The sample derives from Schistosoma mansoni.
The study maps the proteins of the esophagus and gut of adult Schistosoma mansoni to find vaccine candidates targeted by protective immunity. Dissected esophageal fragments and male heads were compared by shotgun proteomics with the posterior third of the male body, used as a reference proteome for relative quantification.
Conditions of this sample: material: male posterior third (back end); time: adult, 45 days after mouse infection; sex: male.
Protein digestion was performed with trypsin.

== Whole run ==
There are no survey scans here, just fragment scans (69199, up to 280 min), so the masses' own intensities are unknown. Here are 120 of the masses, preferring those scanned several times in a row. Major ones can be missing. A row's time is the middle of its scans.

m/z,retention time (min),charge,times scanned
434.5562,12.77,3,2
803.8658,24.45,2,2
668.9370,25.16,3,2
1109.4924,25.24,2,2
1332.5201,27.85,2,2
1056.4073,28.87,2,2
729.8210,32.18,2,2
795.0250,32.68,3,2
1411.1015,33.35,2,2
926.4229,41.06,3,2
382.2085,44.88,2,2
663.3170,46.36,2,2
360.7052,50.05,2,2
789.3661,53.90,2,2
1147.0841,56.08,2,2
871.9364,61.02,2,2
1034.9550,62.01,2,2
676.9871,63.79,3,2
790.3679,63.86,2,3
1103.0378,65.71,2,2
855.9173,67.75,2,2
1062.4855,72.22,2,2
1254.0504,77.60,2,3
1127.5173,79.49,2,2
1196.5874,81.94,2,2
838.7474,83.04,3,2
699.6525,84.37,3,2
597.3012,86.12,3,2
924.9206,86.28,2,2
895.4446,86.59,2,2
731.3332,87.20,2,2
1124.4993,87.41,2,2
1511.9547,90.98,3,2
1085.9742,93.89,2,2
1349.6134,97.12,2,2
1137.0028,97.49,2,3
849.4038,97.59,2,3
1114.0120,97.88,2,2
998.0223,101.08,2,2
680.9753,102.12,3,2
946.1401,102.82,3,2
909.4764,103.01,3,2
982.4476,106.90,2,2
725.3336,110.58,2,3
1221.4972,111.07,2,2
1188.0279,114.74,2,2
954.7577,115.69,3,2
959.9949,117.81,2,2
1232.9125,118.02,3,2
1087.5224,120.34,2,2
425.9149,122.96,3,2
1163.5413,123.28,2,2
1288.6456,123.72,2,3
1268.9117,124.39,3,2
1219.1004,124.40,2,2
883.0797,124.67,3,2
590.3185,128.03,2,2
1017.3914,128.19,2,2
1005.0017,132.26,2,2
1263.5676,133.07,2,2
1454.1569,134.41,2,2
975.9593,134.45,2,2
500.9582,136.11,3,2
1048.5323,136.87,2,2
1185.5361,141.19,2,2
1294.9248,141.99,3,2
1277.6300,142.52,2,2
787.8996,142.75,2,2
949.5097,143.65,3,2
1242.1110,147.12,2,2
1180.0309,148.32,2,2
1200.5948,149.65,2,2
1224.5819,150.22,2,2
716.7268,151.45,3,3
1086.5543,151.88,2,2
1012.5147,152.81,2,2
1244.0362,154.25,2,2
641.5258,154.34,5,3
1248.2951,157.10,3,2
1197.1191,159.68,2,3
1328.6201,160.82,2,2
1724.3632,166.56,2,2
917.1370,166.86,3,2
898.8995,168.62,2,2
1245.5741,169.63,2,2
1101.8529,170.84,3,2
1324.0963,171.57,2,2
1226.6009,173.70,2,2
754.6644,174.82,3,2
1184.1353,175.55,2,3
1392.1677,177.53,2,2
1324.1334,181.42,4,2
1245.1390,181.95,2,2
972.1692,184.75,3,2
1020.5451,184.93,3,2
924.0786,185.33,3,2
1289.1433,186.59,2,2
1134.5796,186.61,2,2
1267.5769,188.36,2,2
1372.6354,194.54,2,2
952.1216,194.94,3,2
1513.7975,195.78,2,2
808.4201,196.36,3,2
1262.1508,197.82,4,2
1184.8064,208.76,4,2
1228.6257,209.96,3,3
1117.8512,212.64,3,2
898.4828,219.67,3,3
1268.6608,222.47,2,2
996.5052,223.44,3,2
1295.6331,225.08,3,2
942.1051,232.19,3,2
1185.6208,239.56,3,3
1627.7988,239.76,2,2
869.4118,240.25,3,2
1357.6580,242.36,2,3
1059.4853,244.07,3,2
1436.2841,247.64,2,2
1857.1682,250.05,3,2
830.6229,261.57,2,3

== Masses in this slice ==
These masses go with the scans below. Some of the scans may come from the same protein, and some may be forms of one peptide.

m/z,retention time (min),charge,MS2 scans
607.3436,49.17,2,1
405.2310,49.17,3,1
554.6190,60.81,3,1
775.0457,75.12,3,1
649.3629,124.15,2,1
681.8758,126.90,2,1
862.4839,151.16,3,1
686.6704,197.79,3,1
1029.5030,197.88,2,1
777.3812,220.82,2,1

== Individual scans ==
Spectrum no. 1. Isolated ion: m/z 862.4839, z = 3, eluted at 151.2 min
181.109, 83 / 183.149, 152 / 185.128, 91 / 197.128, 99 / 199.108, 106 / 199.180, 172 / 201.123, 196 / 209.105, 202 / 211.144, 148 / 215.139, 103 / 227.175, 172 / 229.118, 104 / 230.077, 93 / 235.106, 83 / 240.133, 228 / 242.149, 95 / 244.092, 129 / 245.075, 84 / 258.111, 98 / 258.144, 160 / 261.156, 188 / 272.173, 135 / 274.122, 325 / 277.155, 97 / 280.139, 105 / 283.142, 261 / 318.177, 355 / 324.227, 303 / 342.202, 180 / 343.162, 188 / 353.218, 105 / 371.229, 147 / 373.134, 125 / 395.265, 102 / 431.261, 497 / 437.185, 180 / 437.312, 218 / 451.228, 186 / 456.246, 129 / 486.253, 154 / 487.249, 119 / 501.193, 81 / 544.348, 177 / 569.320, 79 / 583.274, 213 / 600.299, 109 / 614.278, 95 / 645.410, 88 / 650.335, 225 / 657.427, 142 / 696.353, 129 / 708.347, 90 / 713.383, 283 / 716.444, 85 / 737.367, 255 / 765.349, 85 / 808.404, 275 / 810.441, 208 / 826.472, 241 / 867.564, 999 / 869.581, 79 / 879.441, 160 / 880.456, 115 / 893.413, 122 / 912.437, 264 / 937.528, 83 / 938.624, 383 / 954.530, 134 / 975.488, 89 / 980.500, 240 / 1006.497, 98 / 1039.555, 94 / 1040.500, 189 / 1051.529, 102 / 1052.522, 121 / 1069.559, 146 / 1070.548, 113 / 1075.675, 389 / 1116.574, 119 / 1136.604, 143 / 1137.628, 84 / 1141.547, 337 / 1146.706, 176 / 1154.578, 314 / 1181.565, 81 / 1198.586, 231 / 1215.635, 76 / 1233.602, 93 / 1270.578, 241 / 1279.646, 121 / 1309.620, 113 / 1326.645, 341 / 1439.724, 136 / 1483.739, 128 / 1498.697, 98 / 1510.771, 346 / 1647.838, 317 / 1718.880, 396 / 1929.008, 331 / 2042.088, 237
Assignments: y2 = 261.16 | y3 = 318.18 | y4 = 431.26 | y5 = 544.35 | y6 = 657.43 | y8 = 867.56 | y10 = 1075.68 | y11 = 1146.71 | b2 = 258.14 | b3 = 371.23 | b4 = 486.25 | b5 = 600.30 | b6 = 713.38 | b7 = 826.47 | b8 = 954.53 | b9 = 1069.56 | b10 = 1198.59 | b11 = 1326.65 | b12 = 1439.72 | b13 = 1510.77 | b14 = 1647.84 | b15 = 1718.88 | b17 = 1929.01 | b18 = 2042.09 | b2-H2O = 240.13 | b3-H2O = 353.22 | b5-NH3 = 583.27 | b6-NH3 = 696.35 | b9-H2O = 1051.53 | b9-NH3 = 1052.52 | b10-NH3 = 1181.57 | b11-NH3 = 1309.62 | int(AH-CO) = 181.11 | int(PI-CO) = 183.15 | int(IA) = 185.13 | int(LD-CO) = 201.12 | int(AH) = 209.11 | int(PI) = 211.14 | int(LD) = 229.12 | int(DN) = 230.08 | int(LQ) = 242.15 | int(QD) = 244.09 | int(DE) = 245.08 | int(EQ) = 258.11 | int(AHA) = 280.14 | int(PIL) = 324.23 | int(LDN) = 343.16 | int(QDE) = 373.13 | int(APIL) = 395.27 | int(PILI) = 437.31 | int(LDNL) = 456.25 | int(QDEQ) = 501.19
Suggested sequence: KELDNLLQDEQIAHAPILILGNK (very high, 99%)
Probably co-isolated: LLDIETQGFYAAMPR (2+), giving b2 = 227.18 | y2 = 272.17 | b3 = 342.20 | y6 = 708.35 | y8 = 912.44 | y9 = 1040.50 | y10 = 1141.55 | y13 = 1498.70

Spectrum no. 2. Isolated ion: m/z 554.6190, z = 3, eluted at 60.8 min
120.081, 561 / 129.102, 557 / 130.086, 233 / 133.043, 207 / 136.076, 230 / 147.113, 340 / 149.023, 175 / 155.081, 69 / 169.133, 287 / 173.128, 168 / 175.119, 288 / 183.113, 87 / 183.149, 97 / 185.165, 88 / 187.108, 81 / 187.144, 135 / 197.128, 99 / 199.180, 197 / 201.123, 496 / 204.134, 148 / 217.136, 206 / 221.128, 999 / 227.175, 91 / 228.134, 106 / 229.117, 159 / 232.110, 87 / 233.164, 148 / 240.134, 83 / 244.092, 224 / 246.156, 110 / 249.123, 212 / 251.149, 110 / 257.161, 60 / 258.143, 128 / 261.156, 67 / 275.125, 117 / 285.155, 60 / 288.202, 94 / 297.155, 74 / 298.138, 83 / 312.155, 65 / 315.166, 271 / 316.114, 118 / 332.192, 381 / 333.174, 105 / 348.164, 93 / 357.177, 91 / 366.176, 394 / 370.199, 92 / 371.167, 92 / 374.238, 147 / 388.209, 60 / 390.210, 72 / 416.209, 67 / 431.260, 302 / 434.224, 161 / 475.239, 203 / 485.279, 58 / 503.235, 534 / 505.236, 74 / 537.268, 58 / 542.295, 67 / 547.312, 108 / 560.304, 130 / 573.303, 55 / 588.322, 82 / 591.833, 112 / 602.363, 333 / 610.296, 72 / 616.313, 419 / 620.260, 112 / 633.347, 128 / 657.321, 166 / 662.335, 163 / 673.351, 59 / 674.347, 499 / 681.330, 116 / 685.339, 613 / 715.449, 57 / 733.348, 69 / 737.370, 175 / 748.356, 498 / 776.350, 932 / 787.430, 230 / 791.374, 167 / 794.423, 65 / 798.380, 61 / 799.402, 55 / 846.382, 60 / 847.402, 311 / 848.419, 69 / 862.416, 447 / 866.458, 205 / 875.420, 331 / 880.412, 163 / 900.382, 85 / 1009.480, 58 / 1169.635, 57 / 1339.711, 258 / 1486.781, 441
Assignments: y1 = 147.11 | y3 = 332.19 | y4 = 431.26 | y5 = 560.30 | y6 = 674.35 | y7 = 787.43 | b2 = 229.12 | b3 = 366.18 | b4 = 503.24 | b5 = 616.31 | b6 = 776.35 | b7 = 875.42 | y1-H2O = 129.10 | y1-NH3 = 130.09 | y2-H2O = 257.16 | y2-NH3 = 258.14 | y3-NH3 = 315.17 | y5-H2O = 542.30 | y6-NH3 = 657.32 | b3-H2O = 348.16 | b12-H2O^2+ = 685.34 | a2 = 201.12 | a4 = 475.24 | a5 = 588.32 | a6 = 748.36 | int(VGQ) = 285.16 | int(INE) = 357.18 | int(LHH) = 388.21 | Imm-C(cam) = 133.04
Suggested sequence: DLHHIC[Carbamidomethyl]VINEVGQK (very high, 99%)

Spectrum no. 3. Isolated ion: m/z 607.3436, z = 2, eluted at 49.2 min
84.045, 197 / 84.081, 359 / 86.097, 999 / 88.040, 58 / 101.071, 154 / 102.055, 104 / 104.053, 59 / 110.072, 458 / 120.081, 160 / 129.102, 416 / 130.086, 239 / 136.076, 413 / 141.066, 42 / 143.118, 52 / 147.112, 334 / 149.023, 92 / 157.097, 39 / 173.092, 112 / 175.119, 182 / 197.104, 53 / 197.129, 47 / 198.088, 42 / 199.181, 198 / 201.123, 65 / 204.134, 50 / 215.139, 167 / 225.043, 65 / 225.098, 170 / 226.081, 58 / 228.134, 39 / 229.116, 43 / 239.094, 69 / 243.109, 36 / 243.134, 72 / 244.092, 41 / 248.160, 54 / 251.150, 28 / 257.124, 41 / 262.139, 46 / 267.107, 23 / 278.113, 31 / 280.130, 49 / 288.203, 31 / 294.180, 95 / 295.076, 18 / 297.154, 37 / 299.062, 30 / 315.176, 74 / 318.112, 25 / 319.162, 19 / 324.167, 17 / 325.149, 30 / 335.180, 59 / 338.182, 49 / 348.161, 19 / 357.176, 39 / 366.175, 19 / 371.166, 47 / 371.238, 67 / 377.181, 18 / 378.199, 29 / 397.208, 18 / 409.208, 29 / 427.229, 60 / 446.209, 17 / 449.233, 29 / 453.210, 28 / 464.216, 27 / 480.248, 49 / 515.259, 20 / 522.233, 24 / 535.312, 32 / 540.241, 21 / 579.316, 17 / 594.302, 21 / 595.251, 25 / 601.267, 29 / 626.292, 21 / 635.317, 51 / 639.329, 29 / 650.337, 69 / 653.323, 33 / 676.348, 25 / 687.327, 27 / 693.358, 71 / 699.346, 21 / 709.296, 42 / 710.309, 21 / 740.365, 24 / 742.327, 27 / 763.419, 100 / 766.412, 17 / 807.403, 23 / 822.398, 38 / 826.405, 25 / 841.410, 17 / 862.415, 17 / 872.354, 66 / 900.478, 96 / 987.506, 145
Assignments: y1 = 147.11 | y2 = 248.16 | y5 = 535.31 | y6 = 650.34 | y7 = 763.42 | y8 = 900.48 | y9 = 987.51 | b7 = 766.41 | y1-H2O = 129.10 | y1-NH3 = 130.09 | a2 = 199.18 | int(ISH) = 338.18 | int(HLD) = 366.18 | int(SHLD) = 453.21 | Imm-K-NH3 = 84.08 | Imm-L/I = 86.10 | Imm-D = 88.04 | Imm-H = 110.07
Suggested sequence: LISHLDSLSTK (very high, 99%)

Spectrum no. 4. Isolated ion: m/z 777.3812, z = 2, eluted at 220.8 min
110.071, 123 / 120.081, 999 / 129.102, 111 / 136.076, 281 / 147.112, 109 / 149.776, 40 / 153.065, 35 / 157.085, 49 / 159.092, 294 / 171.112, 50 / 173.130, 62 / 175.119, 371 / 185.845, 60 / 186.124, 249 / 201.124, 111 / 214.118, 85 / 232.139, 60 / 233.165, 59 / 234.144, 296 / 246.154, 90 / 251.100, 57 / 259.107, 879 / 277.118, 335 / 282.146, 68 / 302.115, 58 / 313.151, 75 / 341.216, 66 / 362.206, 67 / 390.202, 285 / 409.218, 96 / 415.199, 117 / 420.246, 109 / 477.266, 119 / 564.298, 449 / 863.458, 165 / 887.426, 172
Assignments: y1 = 147.11 | y2 = 234.14 | y4 = 420.25 | y5 = 477.27 | y6 = 564.30 | y8 = 863.46 | b2 = 277.12 | b3 = 390.20 | y1-H2O = 129.10 | b2-H2O = 259.11 | a3 = 362.21 | int(LS-CO) = 173.13 | int(LS) = 201.12 | int(WD) = 302.12 | int(IWD) = 415.20 | Imm-F = 120.08 | Imm-W = 159.09
Suggested sequence: [Acetyl]-SFIWDWLSGSVSK (very high, 99%)

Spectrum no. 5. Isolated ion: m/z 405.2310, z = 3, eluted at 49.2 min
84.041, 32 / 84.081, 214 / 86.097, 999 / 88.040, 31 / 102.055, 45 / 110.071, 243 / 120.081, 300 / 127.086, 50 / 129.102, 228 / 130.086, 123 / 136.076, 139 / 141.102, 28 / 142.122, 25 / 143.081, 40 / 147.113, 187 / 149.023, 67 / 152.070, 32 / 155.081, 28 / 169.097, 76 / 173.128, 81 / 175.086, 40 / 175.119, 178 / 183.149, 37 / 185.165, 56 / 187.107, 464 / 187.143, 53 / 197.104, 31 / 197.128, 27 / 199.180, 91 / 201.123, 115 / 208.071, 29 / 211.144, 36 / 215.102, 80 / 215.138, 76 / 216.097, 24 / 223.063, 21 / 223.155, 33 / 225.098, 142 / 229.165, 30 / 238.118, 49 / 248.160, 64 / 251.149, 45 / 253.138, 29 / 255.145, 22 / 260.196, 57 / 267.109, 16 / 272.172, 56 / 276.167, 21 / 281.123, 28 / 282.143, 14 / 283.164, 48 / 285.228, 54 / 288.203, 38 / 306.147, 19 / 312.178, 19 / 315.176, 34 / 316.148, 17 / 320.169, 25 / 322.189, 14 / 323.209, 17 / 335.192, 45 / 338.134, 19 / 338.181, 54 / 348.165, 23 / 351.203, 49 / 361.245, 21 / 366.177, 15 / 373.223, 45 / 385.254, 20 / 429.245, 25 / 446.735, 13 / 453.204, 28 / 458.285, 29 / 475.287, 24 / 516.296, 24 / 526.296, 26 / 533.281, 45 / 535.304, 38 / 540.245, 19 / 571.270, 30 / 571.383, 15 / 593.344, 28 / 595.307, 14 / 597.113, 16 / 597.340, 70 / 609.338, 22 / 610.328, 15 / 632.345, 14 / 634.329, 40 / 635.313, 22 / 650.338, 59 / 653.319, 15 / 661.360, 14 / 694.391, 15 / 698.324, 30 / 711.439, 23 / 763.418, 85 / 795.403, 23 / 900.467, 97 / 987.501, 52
Same neutral mass as scan 3, in a different charge state and at about the same time. The peaks in common include scan 3's y1, y2, y5, y6, y7, y8 and y9.
Assignments: y1 = 147.11 | y2 = 248.16 | y3 = 335.19 | y5 = 535.30 | y6 = 650.34 | y7 = 763.42 | y8 = 900.47 | y9 = 987.50 | y1-H2O = 129.10 | y1-NH3 = 130.09 | b6-H2O = 661.36 | a2 = 199.18 | int(LDS) = 316.15 | int(ISH-H2O) = 320.17 | int(ISH) = 338.18 | int(HLD) = 366.18 | Imm-K-NH3 = 84.08 | Imm-L/I = 86.10 | Imm-D = 88.04 | Imm-H = 110.07
Suggested sequence: LISHLDSLSTK (very high, 99%)

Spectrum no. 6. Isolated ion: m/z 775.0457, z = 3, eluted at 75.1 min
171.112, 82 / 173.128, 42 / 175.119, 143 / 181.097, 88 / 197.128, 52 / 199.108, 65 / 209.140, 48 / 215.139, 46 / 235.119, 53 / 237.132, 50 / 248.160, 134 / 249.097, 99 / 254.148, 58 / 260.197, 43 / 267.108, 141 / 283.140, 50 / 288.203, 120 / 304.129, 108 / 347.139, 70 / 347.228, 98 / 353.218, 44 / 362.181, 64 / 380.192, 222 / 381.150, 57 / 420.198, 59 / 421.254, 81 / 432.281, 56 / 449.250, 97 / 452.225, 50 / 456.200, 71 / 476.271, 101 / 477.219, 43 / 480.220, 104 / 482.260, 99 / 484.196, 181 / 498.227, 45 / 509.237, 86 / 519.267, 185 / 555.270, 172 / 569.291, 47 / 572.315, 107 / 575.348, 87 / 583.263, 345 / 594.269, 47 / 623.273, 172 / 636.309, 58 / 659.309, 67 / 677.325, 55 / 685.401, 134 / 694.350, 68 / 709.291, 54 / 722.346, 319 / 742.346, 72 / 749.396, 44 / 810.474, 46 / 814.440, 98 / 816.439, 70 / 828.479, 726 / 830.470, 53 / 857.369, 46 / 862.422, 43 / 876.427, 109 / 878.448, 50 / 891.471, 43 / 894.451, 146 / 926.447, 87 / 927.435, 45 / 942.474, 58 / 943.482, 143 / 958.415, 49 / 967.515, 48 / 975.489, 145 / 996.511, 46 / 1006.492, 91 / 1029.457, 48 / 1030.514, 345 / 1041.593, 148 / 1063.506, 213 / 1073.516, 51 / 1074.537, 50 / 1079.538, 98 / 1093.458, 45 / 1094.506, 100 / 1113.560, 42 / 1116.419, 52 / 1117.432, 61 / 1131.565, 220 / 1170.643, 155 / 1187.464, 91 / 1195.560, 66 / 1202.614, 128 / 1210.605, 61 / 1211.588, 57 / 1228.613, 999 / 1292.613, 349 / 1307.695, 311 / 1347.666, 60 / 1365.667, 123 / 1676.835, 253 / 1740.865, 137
Assignments: y1 = 175.12 | y6 = 636.31 | y7 = 749.40 | y8 = 878.45 | y10 = 1094.51 | y11 = 1195.56 | y12 = 1292.61 | y16 = 1740.87 | b3 = 347.14 | b4 = 484.20 | b5 = 583.26 | b8 = 894.45 | y6-CH4SO = 572.32 | y7-CH4SO = 685.40 | y8-CH4SO = 814.44 | y9-CH4SO = 943.48 | y10-CH4SO = 1030.51 | y11-CH4SO = 1131.57 | y12-CH4SO = 1228.61 | y13-CH4SO = 1365.67 | y16-NH3^2+ = 862.42 | y20-H2O^2+ = 1079.54 | b3-CH4SO = 283.14 | b4-CH4SO = 420.20 | b5-CH4SO = 519.27 | b8-H2O = 876.43 | b9-CH4SO = 967.52 | b11-H2O = 1211.59 | a4 = 456.20 | a5 = 555.27
Suggested sequence: M[Oxidation]AQHVPTLHPTSEELSIGGM[Oxidation]R (very high, 99%)
Probably co-isolated: SSFYHSYEDALTK (2+), giving y2 = 248.16 | y4 = 432.28 | b6 = 709.29 | y8 = 926.45 | y9 = 1063.51 | b9 = 1116.42 | b10 = 1187.46

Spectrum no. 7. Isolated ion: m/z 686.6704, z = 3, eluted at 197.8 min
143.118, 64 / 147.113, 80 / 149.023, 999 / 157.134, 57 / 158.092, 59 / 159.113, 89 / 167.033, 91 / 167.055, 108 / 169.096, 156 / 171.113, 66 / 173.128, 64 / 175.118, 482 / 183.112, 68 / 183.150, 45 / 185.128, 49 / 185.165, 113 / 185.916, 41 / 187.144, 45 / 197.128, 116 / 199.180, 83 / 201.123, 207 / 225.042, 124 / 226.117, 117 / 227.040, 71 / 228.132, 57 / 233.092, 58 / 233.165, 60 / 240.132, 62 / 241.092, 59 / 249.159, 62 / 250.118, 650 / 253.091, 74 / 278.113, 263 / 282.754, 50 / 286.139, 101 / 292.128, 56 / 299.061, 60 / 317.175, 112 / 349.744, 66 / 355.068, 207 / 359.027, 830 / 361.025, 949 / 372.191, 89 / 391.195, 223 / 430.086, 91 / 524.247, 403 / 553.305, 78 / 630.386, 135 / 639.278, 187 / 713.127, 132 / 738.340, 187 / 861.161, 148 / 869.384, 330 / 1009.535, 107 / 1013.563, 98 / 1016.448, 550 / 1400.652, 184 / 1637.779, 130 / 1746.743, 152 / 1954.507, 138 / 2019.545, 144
Assignments: y1 = 175.12 | y4 = 524.25 | y5 = 639.28 | y6 = 738.34 | y7 = 869.38 | y8 = 1016.45 | y12 = 1400.65 | b2 = 278.11 | b3 = 391.20 | y1-NH3 = 158.09 | a2 = 250.12 | int(AVD) = 286.14
Suggested sequence: NYIPAVDGLVFMVDAYDR (very high, 99%)

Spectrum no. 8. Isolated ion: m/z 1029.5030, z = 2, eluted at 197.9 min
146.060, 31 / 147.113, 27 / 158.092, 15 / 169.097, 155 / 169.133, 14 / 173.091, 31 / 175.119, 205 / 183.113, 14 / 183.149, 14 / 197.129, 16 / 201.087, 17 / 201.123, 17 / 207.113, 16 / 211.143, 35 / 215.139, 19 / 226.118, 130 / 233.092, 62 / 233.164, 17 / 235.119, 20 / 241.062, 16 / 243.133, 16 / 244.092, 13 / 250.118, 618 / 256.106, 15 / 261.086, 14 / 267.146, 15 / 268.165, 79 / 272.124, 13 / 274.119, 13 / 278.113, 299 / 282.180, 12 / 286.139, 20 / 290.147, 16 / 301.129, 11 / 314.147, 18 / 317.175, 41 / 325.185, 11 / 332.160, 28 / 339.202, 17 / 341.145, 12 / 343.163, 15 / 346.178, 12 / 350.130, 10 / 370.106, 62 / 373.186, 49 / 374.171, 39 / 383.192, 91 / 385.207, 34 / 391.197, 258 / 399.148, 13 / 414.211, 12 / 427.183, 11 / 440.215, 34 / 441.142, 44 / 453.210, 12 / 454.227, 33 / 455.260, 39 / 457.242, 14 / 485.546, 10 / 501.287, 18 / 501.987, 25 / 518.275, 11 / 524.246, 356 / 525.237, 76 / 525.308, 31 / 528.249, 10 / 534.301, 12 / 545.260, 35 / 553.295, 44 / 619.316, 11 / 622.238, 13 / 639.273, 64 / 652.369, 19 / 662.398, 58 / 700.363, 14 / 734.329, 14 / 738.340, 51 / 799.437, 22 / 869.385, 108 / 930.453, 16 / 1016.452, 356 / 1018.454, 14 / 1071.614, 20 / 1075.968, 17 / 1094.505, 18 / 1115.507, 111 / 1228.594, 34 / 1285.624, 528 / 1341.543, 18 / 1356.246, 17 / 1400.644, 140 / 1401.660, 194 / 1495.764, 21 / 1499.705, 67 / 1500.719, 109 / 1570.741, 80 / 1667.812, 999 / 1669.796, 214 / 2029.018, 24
Same neutral mass as scan 7, at another charge and at about the same time. The peaks in common include that scan's b3, y1, y4, y5, y6, y7, y8 and y12.
Assignments: y1 = 175.12 | y2 = 290.15 | y3 = 453.21 | y4 = 524.25 | y5 = 639.27 | y6 = 738.34 | y7 = 869.39 | y8 = 1016.45 | y9 = 1115.51 | y10 = 1228.59 | y11 = 1285.62 | y12 = 1400.64 | y13 = 1499.71 | y14 = 1570.74 | y15 = 1667.81 | b2 = 278.11 | b3 = 391.20 | y1-NH3 = 158.09 | y5-NH3 = 622.24 | b2-NH3 = 261.09 | b3-H2O = 373.19 | b3-NH3 = 374.17 | a2 = 250.12 | int(PA) = 169.10 | int(IP-CO) = 183.15 | int(IP) = 211.14 | int(PAV) = 268.17 | int(VDG) = 272.12 | int(IPA) = 282.18 | int(AVD) = 286.14 | int(AVDG) = 343.16 | int(PAVD) = 383.19 | int(VDGL) = 385.21 | int(PAVDG) = 440.22 | int(PAVDGL) = 553.30 | y13 M+1 = 1500.72
Suggested sequence: NYIPAVDGLVFMVDAYDR (very high, 99%)

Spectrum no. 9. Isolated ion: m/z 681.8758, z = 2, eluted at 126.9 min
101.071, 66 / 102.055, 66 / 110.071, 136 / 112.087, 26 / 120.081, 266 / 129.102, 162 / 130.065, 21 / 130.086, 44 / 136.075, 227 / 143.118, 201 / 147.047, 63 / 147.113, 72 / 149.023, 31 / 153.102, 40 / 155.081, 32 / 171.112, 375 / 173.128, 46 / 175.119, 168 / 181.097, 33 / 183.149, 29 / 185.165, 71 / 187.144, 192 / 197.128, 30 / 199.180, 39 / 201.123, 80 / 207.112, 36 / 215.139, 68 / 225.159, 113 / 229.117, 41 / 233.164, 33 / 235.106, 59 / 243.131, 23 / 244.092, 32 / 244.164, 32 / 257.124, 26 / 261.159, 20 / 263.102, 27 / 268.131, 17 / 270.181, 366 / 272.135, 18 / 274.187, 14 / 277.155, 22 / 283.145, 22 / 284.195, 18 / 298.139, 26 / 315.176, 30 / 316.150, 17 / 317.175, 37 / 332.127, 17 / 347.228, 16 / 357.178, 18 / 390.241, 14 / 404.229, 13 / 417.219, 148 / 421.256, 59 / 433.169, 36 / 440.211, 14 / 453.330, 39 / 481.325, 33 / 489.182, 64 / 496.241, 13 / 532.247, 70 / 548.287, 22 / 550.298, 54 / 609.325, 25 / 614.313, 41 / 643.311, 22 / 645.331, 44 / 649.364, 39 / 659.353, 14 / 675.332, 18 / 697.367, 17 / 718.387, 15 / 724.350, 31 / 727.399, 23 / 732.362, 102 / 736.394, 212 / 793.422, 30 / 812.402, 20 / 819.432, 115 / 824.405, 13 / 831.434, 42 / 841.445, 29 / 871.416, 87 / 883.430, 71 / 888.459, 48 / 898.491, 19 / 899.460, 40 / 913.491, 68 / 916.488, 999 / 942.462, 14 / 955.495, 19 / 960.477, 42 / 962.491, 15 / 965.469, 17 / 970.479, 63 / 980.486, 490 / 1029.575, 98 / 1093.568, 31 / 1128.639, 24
Assignments: y1 = 175.12 | y2 = 274.19 | y3 = 421.26 | y4 = 550.30 | y5 = 649.36 | y6 = 736.39 | y7 = 883.43 | y8 = 980.49 | y9 = 1093.57 | b2 = 171.11 | b3 = 270.18 | y3-NH3 = 404.23 | y6-H2O = 718.39 | y7-CH4SO = 819.43 | y8-CH4SO = 916.49 | y9-CH4SO = 1029.58 | y10-CH4SO = 1128.64 | b2-H2O = 153.10 | a2 = 143.12 | int(SVE-H2O) = 298.14 | int(SVE) = 316.15 | int(PM[Oxidation]S) = 332.13 | Imm-E = 102.06 | Imm-R-NH3 = 112.09 | Imm-F = 120.08
Suggested sequence: GIVLPM[Oxidation]SVEFVR (very high, 99%)
Probably co-isolated: KLEQDINELEVSLDGANR (3+), giving y4 = 417.22 | y5 = 532.25 | b5 = 614.31 | y6 = 645.33 | b6 = 727.40 | y7 = 732.36 | y8 = 831.43 | b7 = 841.45 | y9 = 960.48 | b8 = 970.48

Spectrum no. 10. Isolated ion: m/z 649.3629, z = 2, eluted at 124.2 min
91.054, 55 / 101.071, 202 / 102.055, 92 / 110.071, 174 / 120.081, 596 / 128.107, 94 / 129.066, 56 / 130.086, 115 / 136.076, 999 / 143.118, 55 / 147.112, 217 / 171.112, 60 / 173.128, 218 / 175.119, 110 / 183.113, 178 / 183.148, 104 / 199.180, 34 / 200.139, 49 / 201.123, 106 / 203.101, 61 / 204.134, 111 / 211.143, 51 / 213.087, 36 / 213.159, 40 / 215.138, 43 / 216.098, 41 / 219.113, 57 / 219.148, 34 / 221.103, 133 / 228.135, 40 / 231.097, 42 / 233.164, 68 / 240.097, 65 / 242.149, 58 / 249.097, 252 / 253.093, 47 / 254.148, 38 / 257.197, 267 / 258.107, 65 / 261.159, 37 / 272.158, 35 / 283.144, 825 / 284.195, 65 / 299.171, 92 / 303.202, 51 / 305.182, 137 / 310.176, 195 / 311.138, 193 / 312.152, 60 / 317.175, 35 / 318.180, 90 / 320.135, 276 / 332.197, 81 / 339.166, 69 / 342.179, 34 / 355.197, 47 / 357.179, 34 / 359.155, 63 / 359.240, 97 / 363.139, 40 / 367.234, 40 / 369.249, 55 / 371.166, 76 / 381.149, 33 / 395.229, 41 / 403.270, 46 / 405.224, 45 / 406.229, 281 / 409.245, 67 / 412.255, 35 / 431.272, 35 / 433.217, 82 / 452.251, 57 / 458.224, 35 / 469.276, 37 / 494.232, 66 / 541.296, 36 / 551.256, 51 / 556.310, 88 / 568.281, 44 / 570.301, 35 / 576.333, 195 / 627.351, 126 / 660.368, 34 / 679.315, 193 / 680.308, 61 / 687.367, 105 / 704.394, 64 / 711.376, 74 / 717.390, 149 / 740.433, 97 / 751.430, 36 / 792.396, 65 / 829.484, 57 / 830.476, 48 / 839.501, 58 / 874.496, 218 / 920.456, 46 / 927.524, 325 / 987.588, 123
Assignments: y1 = 147.11 | y2 = 204.13 | y3 = 305.18 | y4 = 406.23 | y6 = 576.33 | y7 = 704.39 | y8^2+ = 409.25 | y9 = 874.50 | y10 = 987.59 | b2 = 311.14 | y1-NH3 = 130.09 | y7-NH3 = 687.37 | a2 = 283.14 | int(GIT-H2O) = 254.15 | int(GIT) = 272.16 | int(LGL) = 284.20 | int(GLQ) = 299.17 | int(FLG) = 318.18 | int(LGLQ) = 412.26 | Imm-Q = 101.07 | Imm-F = 120.08 | Imm-Y = 136.08
Suggested sequence: YFLGLQGITTGK (very high, 99%)

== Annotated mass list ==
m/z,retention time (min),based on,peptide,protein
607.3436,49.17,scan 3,LISHLDSLSTK,HGPRT
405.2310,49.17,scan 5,LISHLDSLSTK,HGPRT
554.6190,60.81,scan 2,DLHHIC[Carbamidomethyl]VINEVGQK,HGPRT
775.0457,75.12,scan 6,M[Oxidation]AQHVPTLHPTSEELSIGGM[Oxidation]R,small monomeric GTPase (G4V709)
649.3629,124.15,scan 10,YFLGLQGITTGK,small monomeric GTPase (G4V709)
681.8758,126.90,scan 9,GIVLPM[Oxidation]SVEFVR,HGPRT
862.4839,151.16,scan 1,KELDNLLQDEQIAHAPILILGNK,small monomeric GTPase (G4V709)
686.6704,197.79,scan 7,NYIPAVDGLVFMVDAYDR,small monomeric GTPase (G4V709)
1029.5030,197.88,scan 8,NYIPAVDGLVFMVDAYDR,small monomeric GTPase (G4V709)
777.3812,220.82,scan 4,[Acetyl]-SFIWDWLSGSVSK,small monomeric GTPase (G4V709)

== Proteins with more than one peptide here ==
- Scans 1, 4, 6, 7, 8 and 10: 5 peptides of small monomeric GTPase (G4V709). These scans cover residues 2-14, 50-70, 88-105, 113-135 and 149-160 of its 199 residues.
- Scans 2, 3, 5 and 9: 3 peptides of Hypoxanthine-guanine phosphoribosyltransferase (HGPRT, P09383). These scans cover residues 150-161, 206-216 and 260-273 of its 284 residues.